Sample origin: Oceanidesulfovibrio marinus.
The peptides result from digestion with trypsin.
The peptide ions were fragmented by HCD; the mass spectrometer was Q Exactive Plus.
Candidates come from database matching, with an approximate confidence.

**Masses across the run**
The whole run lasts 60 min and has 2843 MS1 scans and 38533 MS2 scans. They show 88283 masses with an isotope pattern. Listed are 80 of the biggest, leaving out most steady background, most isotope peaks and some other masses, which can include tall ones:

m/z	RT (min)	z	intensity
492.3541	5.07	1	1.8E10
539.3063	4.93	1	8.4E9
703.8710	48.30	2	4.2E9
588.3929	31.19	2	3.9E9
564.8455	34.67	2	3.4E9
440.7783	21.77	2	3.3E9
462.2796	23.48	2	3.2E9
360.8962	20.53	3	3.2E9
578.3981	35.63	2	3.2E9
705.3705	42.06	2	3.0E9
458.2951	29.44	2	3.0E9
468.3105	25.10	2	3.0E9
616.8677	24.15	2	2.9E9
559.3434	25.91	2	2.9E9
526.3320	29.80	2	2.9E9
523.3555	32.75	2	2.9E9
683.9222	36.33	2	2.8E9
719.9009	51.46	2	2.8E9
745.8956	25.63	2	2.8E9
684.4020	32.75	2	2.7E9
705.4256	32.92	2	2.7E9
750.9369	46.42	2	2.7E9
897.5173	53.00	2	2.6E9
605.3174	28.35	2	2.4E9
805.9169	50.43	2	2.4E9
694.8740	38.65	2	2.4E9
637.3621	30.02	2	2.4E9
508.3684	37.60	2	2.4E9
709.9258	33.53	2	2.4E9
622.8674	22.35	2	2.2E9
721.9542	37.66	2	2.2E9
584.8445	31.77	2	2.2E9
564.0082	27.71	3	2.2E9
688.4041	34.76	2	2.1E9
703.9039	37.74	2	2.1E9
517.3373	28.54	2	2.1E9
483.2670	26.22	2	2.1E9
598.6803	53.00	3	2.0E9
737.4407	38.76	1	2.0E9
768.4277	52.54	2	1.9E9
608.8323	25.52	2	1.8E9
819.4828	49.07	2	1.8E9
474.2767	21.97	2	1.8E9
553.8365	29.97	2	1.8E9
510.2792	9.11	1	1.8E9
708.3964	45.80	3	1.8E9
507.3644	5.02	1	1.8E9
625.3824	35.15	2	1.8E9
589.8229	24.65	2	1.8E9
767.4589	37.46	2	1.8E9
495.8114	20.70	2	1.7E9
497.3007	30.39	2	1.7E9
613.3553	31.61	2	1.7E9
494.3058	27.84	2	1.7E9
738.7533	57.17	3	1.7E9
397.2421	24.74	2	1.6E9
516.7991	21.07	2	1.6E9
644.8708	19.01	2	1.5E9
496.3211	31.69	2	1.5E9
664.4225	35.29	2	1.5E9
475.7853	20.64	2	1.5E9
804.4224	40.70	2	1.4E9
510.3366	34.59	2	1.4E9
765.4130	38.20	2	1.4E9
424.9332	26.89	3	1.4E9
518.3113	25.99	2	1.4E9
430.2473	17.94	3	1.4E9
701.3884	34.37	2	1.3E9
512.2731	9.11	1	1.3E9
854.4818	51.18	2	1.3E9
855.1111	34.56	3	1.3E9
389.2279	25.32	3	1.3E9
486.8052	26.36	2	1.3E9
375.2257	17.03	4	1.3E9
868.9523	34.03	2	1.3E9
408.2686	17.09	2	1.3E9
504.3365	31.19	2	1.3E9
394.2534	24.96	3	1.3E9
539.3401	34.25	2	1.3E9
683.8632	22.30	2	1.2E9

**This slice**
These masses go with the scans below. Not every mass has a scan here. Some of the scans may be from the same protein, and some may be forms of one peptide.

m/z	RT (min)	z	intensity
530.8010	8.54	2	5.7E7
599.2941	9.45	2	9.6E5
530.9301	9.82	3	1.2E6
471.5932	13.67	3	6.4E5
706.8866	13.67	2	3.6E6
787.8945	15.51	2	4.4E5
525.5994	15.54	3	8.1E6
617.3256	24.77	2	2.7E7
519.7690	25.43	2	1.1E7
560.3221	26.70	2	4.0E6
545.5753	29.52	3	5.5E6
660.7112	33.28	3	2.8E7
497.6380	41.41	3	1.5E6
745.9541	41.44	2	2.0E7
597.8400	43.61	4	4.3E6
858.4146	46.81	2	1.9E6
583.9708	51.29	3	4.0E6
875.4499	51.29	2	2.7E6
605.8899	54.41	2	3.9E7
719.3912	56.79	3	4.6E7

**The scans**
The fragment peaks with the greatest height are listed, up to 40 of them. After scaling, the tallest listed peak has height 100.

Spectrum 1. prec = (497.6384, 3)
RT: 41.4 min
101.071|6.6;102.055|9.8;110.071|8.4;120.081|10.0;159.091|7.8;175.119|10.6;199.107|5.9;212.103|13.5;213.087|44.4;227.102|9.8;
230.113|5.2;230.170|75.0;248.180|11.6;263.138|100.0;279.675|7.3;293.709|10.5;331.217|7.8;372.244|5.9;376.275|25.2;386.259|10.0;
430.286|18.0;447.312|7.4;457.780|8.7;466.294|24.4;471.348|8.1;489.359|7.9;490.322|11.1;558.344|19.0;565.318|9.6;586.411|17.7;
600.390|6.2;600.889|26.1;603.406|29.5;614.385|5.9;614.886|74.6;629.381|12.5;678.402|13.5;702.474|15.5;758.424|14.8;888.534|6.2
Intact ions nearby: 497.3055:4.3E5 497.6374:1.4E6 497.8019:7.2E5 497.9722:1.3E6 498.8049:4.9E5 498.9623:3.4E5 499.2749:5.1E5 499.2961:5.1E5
Ranking:
- (+229.16)-TVQAELK(+229.16)PF, high
Fragment ions:
| m/z | ion |
|---|---|
| 101.071 | Imm-Q |
| 102.055 | Imm-E |
| 120.081 | Imm-F |
| 230.170 | cleaved tag |
| 263.138 | y2 |
| 331.217 | b1 |
| 430.286 | b2 |
| 558.344 | b3 |
| 600.390 | int(ELK(+229.16)) |
| 614.886 | b7 2+ |
| 629.381 | b4 |
| 758.424 | b5 |

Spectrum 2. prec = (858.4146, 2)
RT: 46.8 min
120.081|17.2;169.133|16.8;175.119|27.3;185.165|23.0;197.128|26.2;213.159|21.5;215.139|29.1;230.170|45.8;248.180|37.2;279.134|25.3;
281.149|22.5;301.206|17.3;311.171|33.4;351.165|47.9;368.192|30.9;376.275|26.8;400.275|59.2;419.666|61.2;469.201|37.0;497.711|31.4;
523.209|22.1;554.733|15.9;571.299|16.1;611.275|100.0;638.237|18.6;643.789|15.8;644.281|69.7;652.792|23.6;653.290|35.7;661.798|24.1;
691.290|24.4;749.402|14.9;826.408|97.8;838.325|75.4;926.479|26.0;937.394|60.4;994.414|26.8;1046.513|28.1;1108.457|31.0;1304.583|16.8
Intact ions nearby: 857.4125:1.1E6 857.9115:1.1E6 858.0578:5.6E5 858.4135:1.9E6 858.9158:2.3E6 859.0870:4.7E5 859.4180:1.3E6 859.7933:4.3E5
Ranking:
- (+229.16)-AC(+57.02)DDM(+15.99)VGNLTLVY, high
Fragment ions:
| m/z | ion |
|---|---|
| 230.170 | cleaved tag |
| 281.149 | y2 |
| 301.206 | b1 |
| 691.290 | b4 |
| 826.408 | prec-CH4SO 2+ |
| 838.325 | b5 |
| 937.394 | b6 |
| 994.414 | b7 |
| 1108.457 | b8 |
| 1304.583 | b10-H2O |

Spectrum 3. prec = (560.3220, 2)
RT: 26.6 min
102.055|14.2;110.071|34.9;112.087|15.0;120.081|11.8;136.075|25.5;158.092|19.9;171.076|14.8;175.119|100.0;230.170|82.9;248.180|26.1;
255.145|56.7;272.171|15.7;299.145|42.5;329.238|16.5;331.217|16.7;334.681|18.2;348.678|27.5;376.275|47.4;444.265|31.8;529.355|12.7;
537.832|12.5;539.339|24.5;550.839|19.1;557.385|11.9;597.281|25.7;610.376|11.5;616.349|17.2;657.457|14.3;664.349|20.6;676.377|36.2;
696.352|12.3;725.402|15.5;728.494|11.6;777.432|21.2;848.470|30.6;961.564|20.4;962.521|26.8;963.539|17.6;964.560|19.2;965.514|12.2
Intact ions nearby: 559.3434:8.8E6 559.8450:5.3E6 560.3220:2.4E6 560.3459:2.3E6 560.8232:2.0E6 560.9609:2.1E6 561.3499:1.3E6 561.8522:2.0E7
Ranking:
- (+229.16)-VDGYLAPR, high
Fragment ions:
| m/z | ion |
|---|---|
| 112.087 | Imm-R-NH3 |
| 136.075 | Imm-Y |
| 158.092 | y1-NH3 |
| 175.119 | y1 |
| 230.170 | cleaved tag |
| 255.145 | y2-NH3 |
| 272.171 | y2 |
| 329.238 | b1 |
| 444.265 | b2 |
| 664.349 | b4 |
| 676.377 | y6 |
| 777.432 | b5 |
| 848.470 | b6 |

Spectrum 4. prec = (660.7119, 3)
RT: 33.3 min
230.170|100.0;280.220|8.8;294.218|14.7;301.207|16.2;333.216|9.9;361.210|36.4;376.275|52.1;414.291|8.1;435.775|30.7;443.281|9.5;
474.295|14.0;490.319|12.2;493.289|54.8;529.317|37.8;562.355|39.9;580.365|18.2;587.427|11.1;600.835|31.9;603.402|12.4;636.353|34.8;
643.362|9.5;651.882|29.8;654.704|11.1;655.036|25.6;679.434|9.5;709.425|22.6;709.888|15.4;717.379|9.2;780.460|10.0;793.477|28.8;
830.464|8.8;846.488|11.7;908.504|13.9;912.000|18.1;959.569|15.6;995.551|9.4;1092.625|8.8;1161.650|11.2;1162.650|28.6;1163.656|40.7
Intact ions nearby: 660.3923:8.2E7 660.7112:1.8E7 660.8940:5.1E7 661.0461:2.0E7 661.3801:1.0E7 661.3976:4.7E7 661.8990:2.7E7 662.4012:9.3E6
Ranking:
- (+229.16)-K(+229.16)PADDTNAFWK(+229.16), high
Fragment ions:
| m/z | ion |
|---|---|
| 230.170 | cleaved tag |
| 294.218 | b1 2+ |
| 376.275 | y1 |
| 435.775 | b4 2+ |
| 493.289 | b5 2+ |
| 562.355 | y2 |
| 587.427 | b1 |
| 600.835 | b7 2+ |
| 636.353 | b8 2+ |
| 654.704 | prec-H2O 3+ |
| 655.036 | prec-NH3 3+ |
| 709.425 | y3 |
| 709.888 | b9 2+ |
| 780.460 | y4 |
| 995.551 | y6 |
Probable second peptide in the scan: (+229.16)-MLNELNK(+229.16) (2+, m/z 660.39): b2 474.295, y2 490.319, y3 603.402, b4 717.379, b5 830.464, y5 846.488, y6 959.569

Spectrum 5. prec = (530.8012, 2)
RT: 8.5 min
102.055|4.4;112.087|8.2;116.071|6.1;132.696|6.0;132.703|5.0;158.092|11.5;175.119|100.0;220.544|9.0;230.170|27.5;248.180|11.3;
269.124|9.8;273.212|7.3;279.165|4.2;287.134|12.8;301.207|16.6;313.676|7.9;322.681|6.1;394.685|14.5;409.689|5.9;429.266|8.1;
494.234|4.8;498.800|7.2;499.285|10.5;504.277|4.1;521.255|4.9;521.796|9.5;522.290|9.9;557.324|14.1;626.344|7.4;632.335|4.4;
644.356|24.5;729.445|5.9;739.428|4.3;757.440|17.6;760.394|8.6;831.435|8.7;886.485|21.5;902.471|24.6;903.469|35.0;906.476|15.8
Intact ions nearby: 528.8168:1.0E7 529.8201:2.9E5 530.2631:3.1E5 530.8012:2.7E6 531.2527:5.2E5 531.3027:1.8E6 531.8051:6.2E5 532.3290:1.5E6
Ranking:
- (+229.16)-AQQSIER, high
Fragment ions:
| m/z | ion |
|---|---|
| 102.055 | Imm-E |
| 112.087 | Imm-R-NH3 |
| 158.092 | y1-NH3 |
| 175.119 | y1 |
| 230.170 | cleaved tag |
| 273.212 | a1 |
| 287.134 | y2-NH3 |
| 301.207 | b1 |
| 429.266 | b2 |
| 504.277 | y4 |
| 521.796 | prec-H2O 2+ |
| 522.290 | prec-NH3 2+ |
| 557.324 | b3 |
| 626.344 | b4-H2O |
| 632.335 | y5 |
| 644.356 | b4 |
| 729.445 | a5 |
| 739.428 | b5-H2O |
| 757.440 | b5 |
| 760.394 | y6 |
| 886.485 | b6 |

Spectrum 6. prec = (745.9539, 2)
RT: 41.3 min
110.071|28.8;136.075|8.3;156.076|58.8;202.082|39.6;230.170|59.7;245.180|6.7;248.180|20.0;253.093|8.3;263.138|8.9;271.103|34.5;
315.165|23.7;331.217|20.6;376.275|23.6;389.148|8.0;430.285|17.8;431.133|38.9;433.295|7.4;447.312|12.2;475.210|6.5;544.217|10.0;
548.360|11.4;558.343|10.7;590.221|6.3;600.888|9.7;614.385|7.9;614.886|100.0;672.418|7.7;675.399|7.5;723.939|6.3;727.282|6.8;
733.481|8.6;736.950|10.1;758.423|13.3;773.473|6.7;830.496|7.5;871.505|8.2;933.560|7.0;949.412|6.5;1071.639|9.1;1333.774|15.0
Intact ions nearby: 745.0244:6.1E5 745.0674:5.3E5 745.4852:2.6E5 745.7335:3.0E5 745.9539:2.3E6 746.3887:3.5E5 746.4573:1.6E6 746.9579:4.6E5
The same neutral mass as scan 1, in a different charge state and at about the same time. Shared peaks include scan 1's b1, b2, b3, b5, b7 2+ and y2.
Ranking:
- (+229.16)-TVQAELK(+229.16)PF, high
Fragment ions:
| m/z | ion |
|---|---|
| 230.170 | cleaved tag |
| 263.138 | y2 |
| 331.217 | b1 |
| 430.285 | b2 |
| 558.343 | b3 |
| 614.886 | b7 2+ |
| 733.481 | y4 |
| 736.950 | prec-H2O 2+ |
| 758.423 | b5 |
| 871.505 | b6 |
| 933.560 | y6 |

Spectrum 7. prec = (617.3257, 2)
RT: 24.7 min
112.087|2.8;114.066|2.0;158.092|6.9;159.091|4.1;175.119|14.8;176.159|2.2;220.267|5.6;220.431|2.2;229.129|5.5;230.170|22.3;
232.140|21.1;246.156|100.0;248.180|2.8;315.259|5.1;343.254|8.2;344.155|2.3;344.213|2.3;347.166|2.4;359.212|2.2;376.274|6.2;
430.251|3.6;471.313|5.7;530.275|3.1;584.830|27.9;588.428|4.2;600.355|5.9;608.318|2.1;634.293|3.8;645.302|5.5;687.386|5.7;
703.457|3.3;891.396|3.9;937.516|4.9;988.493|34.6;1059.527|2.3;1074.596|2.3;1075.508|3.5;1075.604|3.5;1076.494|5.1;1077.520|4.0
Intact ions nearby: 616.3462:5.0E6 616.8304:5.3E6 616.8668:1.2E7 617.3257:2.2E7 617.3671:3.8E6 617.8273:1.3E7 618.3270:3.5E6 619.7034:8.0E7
Ranking:
- (+229.16)-IQESWDAR, high
Fragment ions:
| m/z | ion |
|---|---|
| 112.087 | Imm-R-NH3 |
| 158.092 | y1-NH3 |
| 159.091 | Imm-W |
| 175.119 | y1 |
| 229.129 | y2-NH3 |
| 230.170 | cleaved tag |
| 246.156 | y2 |
| 315.259 | a1 |
| 343.254 | b1 |
| 344.155 | y3-NH3 |
| 471.313 | b2 |
| 600.355 | b3 |
| 608.318 | prec-H2O 2+ |
| 634.293 | y5 |
| 687.386 | b4 |
| 891.396 | y7 |
| 988.493 | b6 |
| 1059.527 | b7 |
Probable second peptide in the scan: (+229.16)-NADDVLK(+229.16) (2+, m/z 616.87): y1 376.274, b3 530.275, y3 588.428, b4 645.302, y4 703.457

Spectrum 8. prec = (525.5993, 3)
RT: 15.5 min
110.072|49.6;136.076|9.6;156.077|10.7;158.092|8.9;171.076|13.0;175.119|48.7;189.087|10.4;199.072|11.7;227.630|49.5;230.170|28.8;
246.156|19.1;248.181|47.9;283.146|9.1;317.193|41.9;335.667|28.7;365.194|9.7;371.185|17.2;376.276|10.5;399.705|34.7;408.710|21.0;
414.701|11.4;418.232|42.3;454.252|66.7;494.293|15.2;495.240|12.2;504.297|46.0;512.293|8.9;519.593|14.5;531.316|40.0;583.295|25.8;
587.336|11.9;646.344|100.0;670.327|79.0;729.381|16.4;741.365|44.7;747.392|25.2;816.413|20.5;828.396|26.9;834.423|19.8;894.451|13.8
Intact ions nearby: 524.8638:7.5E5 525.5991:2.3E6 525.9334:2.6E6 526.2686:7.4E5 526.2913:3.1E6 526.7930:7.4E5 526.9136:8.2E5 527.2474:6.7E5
Ranking:
- (+229.16)-GMLDTSASEHAAR, high
Fragment ions:
| m/z | ion |
|---|---|
| 110.072 | Imm-H |
| 158.092 | y1-NH3 |
| 171.076 | int(TS-H2O) |
| 175.119 | y1 |
| 189.087 | int(TS) |
| 227.630 | y4 2+ |
| 230.170 | cleaved tag |
| 246.156 | y2 |
| 283.146 | y5-H2O 2+ |
| 317.193 | y3 |
| 335.667 | y6 2+ |
| 371.185 | y7 2+ |
| 414.701 | y8 2+ |
| 418.232 | b2 |
| 454.252 | y4 |
| 519.593 | prec-H2O 3+ |
| 531.316 | b3 |
| 583.295 | y5 |
| 646.344 | b4 |
| 670.327 | y6 |
| 729.381 | b5-H2O |
| 741.365 | y7 |
| 747.392 | b5 |
| 816.413 | b6-H2O |
| 828.396 | y8 |
| 834.423 | b6 |

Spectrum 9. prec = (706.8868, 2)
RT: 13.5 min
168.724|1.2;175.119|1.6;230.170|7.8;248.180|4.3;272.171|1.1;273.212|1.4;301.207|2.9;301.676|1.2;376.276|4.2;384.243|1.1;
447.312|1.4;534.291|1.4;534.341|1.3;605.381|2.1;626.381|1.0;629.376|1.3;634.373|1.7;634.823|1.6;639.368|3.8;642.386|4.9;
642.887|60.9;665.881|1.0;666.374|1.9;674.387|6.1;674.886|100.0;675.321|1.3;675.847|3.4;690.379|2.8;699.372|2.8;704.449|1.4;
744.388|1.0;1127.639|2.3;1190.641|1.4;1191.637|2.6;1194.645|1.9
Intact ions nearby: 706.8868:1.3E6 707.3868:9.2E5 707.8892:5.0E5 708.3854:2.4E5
Ranking:
- (+229.16)-AM(+15.99)NM(+15.99)VASAK(+229.16), fairly high
Fragment ions:
| m/z | ion |
|---|---|
| 230.170 | cleaved tag |
| 273.212 | a1 |
| 301.207 | b1 |
| 376.276 | y1 |
| 384.243 | b2-CH4SO |
| 447.312 | y2 |
| 534.291 | a3 |
| 534.341 | y3 |
| 605.381 | y4 |
| 674.886 | prec-CH4SO 2+ |
| 704.449 | y5 |
| 744.388 | b5-CH4SO |

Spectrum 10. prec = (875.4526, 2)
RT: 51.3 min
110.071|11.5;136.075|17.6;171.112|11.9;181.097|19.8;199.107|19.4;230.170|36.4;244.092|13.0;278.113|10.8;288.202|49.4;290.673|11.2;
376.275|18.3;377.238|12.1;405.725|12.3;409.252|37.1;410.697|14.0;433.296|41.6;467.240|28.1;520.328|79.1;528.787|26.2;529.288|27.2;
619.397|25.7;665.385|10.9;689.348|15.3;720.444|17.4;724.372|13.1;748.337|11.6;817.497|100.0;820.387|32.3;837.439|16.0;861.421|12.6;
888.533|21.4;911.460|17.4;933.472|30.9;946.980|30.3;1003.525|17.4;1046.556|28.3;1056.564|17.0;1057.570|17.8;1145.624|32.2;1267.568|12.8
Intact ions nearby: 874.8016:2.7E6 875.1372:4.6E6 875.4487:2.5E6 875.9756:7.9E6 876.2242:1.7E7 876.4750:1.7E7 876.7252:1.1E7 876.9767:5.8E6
Ranking:
- (+229.16)-FYEMLGDMASK(+229.16), fairly high
Fragment ions:
| m/z | ion |
|---|---|
| 136.075 | Imm-Y |
| 230.170 | cleaved tag |
| 376.275 | y1 |
| 377.238 | b1 |
| 467.240 | y7-NH3 2+ |
| 665.385 | y4 |
| 837.439 | y6 |

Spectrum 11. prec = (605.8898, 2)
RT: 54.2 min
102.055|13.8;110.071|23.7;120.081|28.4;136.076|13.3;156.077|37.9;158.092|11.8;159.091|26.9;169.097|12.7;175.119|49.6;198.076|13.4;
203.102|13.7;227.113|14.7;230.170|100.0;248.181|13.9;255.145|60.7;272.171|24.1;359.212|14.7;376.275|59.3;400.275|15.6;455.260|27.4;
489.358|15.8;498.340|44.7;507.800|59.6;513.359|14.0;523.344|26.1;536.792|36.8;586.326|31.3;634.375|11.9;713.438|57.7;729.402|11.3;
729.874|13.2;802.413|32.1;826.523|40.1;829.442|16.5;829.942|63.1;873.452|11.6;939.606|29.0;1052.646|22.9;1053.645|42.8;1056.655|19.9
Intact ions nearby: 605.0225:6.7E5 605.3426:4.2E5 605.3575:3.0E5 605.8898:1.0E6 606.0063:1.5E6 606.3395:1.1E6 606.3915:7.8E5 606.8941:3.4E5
Ranking:
- (+229.16)-GLLAELLPR, high
Fragment ions:
| m/z | ion |
|---|---|
| 102.055 | Imm-E |
| 158.092 | y1-NH3 |
| 175.119 | y1 |
| 230.170 | cleaved tag |
| 255.145 | y2-NH3 |
| 272.171 | y2 |
| 400.275 | b2 |
| 498.340 | y4 |
| 513.359 | b3 |
| 713.438 | b5 |
| 826.523 | b6 |
| 939.606 | b7 |

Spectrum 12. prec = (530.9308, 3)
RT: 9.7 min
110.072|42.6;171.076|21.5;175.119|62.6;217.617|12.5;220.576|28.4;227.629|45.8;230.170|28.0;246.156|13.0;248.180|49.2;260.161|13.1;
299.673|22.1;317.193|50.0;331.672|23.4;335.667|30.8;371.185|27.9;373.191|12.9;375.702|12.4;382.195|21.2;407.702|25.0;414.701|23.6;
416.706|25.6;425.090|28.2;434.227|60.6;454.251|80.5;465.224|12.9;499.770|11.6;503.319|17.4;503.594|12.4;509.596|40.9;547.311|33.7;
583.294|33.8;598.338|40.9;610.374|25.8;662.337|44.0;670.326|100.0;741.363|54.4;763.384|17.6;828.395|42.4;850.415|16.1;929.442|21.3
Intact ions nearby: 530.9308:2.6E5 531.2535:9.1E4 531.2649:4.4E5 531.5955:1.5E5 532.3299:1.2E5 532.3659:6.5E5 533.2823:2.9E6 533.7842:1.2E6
Against scan 8, this peptide measures about 15.99 Da heavier. Recurring here: scan 8's y4 2+, y5, y6, y6 2+, y7, y7 2+, y8 and y8 2+. Shifted by that mass: that scan's b2 to 434.227, b3 to 547.311, b4 to 662.337, b5 to 763.384, b6 to 850.415.
Ranking:
- (+229.16)-GM(+15.99)LDTSASEHAAR, high
Fragment ions:
| m/z | ion |
|---|---|
| 110.072 | Imm-H |
| 175.119 | y1 |
| 227.629 | y4 2+ |
| 230.170 | cleaved tag |
| 246.156 | y2 |
| 317.193 | y3 |
| 335.667 | y6 2+ |
| 371.185 | y7 2+ |
| 414.701 | y8 2+ |
| 434.227 | b2 |
| 454.251 | y4 |
| 465.224 | y9 2+ |
| 509.596 | prec-CH4SO 3+ |
| 547.311 | b3 |
| 583.294 | y5 |
| 598.338 | b4-CH4SO |
| 662.337 | b4 |
| 670.326 | y6 |
| 741.363 | y7 |
| 763.384 | b5 |
| 828.395 | y8 |
| 850.415 | b6 |
| 929.442 | y9 |

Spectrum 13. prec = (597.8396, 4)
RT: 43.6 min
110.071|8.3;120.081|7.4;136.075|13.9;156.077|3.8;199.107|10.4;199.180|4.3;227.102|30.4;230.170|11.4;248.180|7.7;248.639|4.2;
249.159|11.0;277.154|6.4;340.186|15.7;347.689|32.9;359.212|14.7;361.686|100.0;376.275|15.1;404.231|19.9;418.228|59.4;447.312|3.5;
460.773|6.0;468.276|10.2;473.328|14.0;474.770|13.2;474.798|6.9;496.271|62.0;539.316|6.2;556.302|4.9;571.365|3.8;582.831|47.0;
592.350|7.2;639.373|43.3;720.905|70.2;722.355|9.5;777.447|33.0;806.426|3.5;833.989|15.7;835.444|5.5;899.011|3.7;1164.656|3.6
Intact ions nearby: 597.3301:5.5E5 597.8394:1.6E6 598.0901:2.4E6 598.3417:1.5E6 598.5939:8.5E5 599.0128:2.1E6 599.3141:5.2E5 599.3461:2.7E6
Ranking:
- (+229.16)-EHPEIIYLSEAFTRPK(+229.16), high
Fragment ions:
| m/z | ion |
|---|---|
| 110.071 | Imm-H |
| 120.081 | Imm-F |
| 136.075 | Imm-Y |
| 199.107 | int(PE-CO) |
| 227.102 | int(PE) |
| 230.170 | cleaved tag |
| 248.639 | b2 2+ |
| 249.159 | int(IY-CO) |
| 277.154 | int(IY) |
| 340.186 | int(PEI) |
| 359.212 | b1 |
| 361.686 | b4 2+ |
| 376.275 | y1 |
| 418.228 | b5 2+ |
| 468.276 | a2 |
| 473.328 | y2 |
| 474.770 | b6 2+ |
| 474.798 | y6 2+ |
| 496.271 | b2 |
| 539.316 | y7 2+ |
| 556.302 | b7 2+ |
| 582.831 | y8 2+ |
| 639.373 | y9 2+ |
| 720.905 | y10 2+ |
| 777.447 | y11 2+ |
| 833.989 | y12 2+ |
| 835.444 | b5 |
| 1164.656 | y8 |

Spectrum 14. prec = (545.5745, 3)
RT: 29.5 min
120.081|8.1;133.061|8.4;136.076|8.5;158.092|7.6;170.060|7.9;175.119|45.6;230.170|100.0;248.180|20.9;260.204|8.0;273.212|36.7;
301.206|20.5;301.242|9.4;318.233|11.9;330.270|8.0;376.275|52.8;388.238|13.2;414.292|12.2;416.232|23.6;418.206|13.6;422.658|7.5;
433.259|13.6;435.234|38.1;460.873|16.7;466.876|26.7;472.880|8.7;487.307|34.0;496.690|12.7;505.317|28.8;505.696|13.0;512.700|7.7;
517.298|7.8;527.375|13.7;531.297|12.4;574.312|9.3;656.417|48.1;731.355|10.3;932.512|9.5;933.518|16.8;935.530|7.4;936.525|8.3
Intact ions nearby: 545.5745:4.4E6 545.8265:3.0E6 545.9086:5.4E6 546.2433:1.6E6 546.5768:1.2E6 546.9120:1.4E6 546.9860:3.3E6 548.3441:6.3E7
Ranking: no reliable match

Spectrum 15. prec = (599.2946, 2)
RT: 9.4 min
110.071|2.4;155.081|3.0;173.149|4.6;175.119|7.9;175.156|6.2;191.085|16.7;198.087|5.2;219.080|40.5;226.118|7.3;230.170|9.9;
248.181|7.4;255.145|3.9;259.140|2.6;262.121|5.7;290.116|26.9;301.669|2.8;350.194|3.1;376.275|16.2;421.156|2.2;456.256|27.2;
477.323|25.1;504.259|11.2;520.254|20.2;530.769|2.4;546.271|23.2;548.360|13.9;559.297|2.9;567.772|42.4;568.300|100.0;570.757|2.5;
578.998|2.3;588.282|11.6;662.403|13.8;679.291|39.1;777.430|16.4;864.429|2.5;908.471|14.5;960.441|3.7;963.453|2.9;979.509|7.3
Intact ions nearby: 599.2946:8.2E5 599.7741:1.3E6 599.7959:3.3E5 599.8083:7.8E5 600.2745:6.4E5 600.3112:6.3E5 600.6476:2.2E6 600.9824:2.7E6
Ranking:
- M(+15.99)AAMDNATK(+229.16), high
Fragment ions:
| m/z | ion |
|---|---|
| 155.081 | b2-CH4SO |
| 191.085 | a2 |
| 219.080 | b2 |
| 226.118 | b3-CH4SO |
| 230.170 | cleaved tag |
| 262.121 | a3 |
| 290.116 | b3 |
| 376.275 | y1 |
| 421.156 | b4 |
| 477.323 | y2 |
| 548.360 | y3 |
| 662.403 | y4 |
| 777.430 | y5 |
| 908.471 | y6 |
| 979.509 | y7 |

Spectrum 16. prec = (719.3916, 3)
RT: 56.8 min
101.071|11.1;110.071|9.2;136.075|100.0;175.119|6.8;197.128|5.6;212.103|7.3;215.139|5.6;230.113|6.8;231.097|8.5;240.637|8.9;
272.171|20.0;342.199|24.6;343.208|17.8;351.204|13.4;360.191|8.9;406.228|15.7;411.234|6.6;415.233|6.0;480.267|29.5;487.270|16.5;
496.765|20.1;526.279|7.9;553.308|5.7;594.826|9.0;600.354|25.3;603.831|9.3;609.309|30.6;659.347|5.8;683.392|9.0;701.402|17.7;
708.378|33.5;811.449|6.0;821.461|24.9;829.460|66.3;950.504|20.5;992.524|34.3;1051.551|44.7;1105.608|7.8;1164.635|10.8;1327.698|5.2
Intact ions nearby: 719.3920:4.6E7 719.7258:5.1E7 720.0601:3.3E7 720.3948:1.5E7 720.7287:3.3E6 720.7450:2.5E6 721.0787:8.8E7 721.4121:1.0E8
Ranking:
- (+229.16)-QELTQYLTELVEHAPR, high
Fragment ions:
| m/z | ion |
|---|---|
| 101.071 | Imm-Q |
| 110.071 | Imm-H |
| 136.075 | Imm-Y |
| 175.119 | y1 |
| 197.128 | int(LT-H2O) |
| 212.103 | int(TQ-H2O) |
| 215.139 | int(LT) |
| 230.113 | int(TQ) |
| 231.097 | int(TE) |
| 240.637 | y4 2+ |
| 272.171 | y2 |
| 342.199 | int(ELV) |
| 343.208 | y3 |
| 411.234 | y7 2+ |
| 480.267 | y4 |
| 487.270 | b2 |
| 526.279 | y9 2+ |
| 600.354 | b3 |
| 609.309 | y5 |
| 683.392 | b4-H2O |
| 701.402 | b4 |
| 708.378 | y6 |
| 811.449 | b5-H2O |
| 821.461 | y7 |
| 829.460 | b5 |
| 950.504 | y8 |
| 992.524 | b6 |
| 1051.551 | y9 |
| 1105.608 | b7 |
| 1164.635 | y10 |
| 1327.698 | y11 |

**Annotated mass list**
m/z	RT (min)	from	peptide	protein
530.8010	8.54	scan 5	(+229.16)-AQQSIER	atpG
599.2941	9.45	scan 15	M(+15.99)AAMDNATK(+229.16)	atpG
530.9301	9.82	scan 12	(+229.16)-GM(+15.99)LDTSASEHAAR	atpG
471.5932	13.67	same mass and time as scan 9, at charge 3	(+229.16)-AM(+15.99)NM(+15.99)VASAK(+229.16)	atpG
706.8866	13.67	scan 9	(+229.16)-AM(+15.99)NM(+15.99)VASAK(+229.16)	atpG
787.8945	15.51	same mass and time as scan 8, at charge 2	(+229.16)-GMLDTSASEHAAR	atpG
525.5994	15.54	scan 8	(+229.16)-GMLDTSASEHAAR	atpG
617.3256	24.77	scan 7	(+229.16)-IQESWDAR	Tim44-like domain-containing protein (A0A6P1ZL80)
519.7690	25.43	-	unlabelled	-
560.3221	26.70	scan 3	(+229.16)-VDGYLAPR	D-alanyl-D-alanine dipeptidase (A0ABX6NG12)
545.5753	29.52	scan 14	unlabelled	-
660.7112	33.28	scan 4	(+229.16)-K(+229.16)PADDTNAFWK(+229.16)	Tim44-like domain-containing protein (A0A6P1ZL80)
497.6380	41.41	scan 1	(+229.16)-TVQAELK(+229.16)PF	D-alanyl-D-alanine dipeptidase (A0ABX6NG12)
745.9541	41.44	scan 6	(+229.16)-TVQAELK(+229.16)PF	D-alanyl-D-alanine dipeptidase (A0ABX6NG12)
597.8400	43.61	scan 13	(+229.16)-EHPEIIYLSEAFTRPK(+229.16)	glgE
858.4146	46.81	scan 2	(+229.16)-AC(+57.02)DDM(+15.99)VGNLTLVY	atpG
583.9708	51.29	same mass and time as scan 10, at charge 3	(+229.16)-FYEMLGDMASK(+229.16)	atpG
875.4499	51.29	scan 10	(+229.16)-FYEMLGDMASK(+229.16)	atpG
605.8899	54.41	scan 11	(+229.16)-GLLAELLPR	atpG
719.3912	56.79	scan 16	(+229.16)-QELTQYLTELVEHAPR	glgE

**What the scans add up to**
- Scans 1, 3 and 6: 2 peptides of D-alanyl-D-alanine dipeptidase (E8L03_08555, A0ABX6NG12). These scans cover residues 63-70 and 83-91 of its 233 residues.
- Scans 2, 5, 8, 9, 10, 11, 12 and 15: 7 peptides of ATP synthase gamma chain (atpG, A0A6P1ZK43). These scans cover residues 23-31, 35-41, 49-59, 220-228 and 237-271 of its 295 residues.
- Scans 4 and 7: 2 peptides of Tim44-like domain-containing protein (DQK91_01110, A0A6P1ZL80). These scans cover residues 214-221 and 299-309 of its 317 residues.
- Scans 13 and 16: 2 peptides of Alpha-1,4-glucan:maltose-1-phosphate maltosyltransferase (glgE, A0ABX6NFE2). These scans cover residues 399-414 and 438-453 of its 664 residues.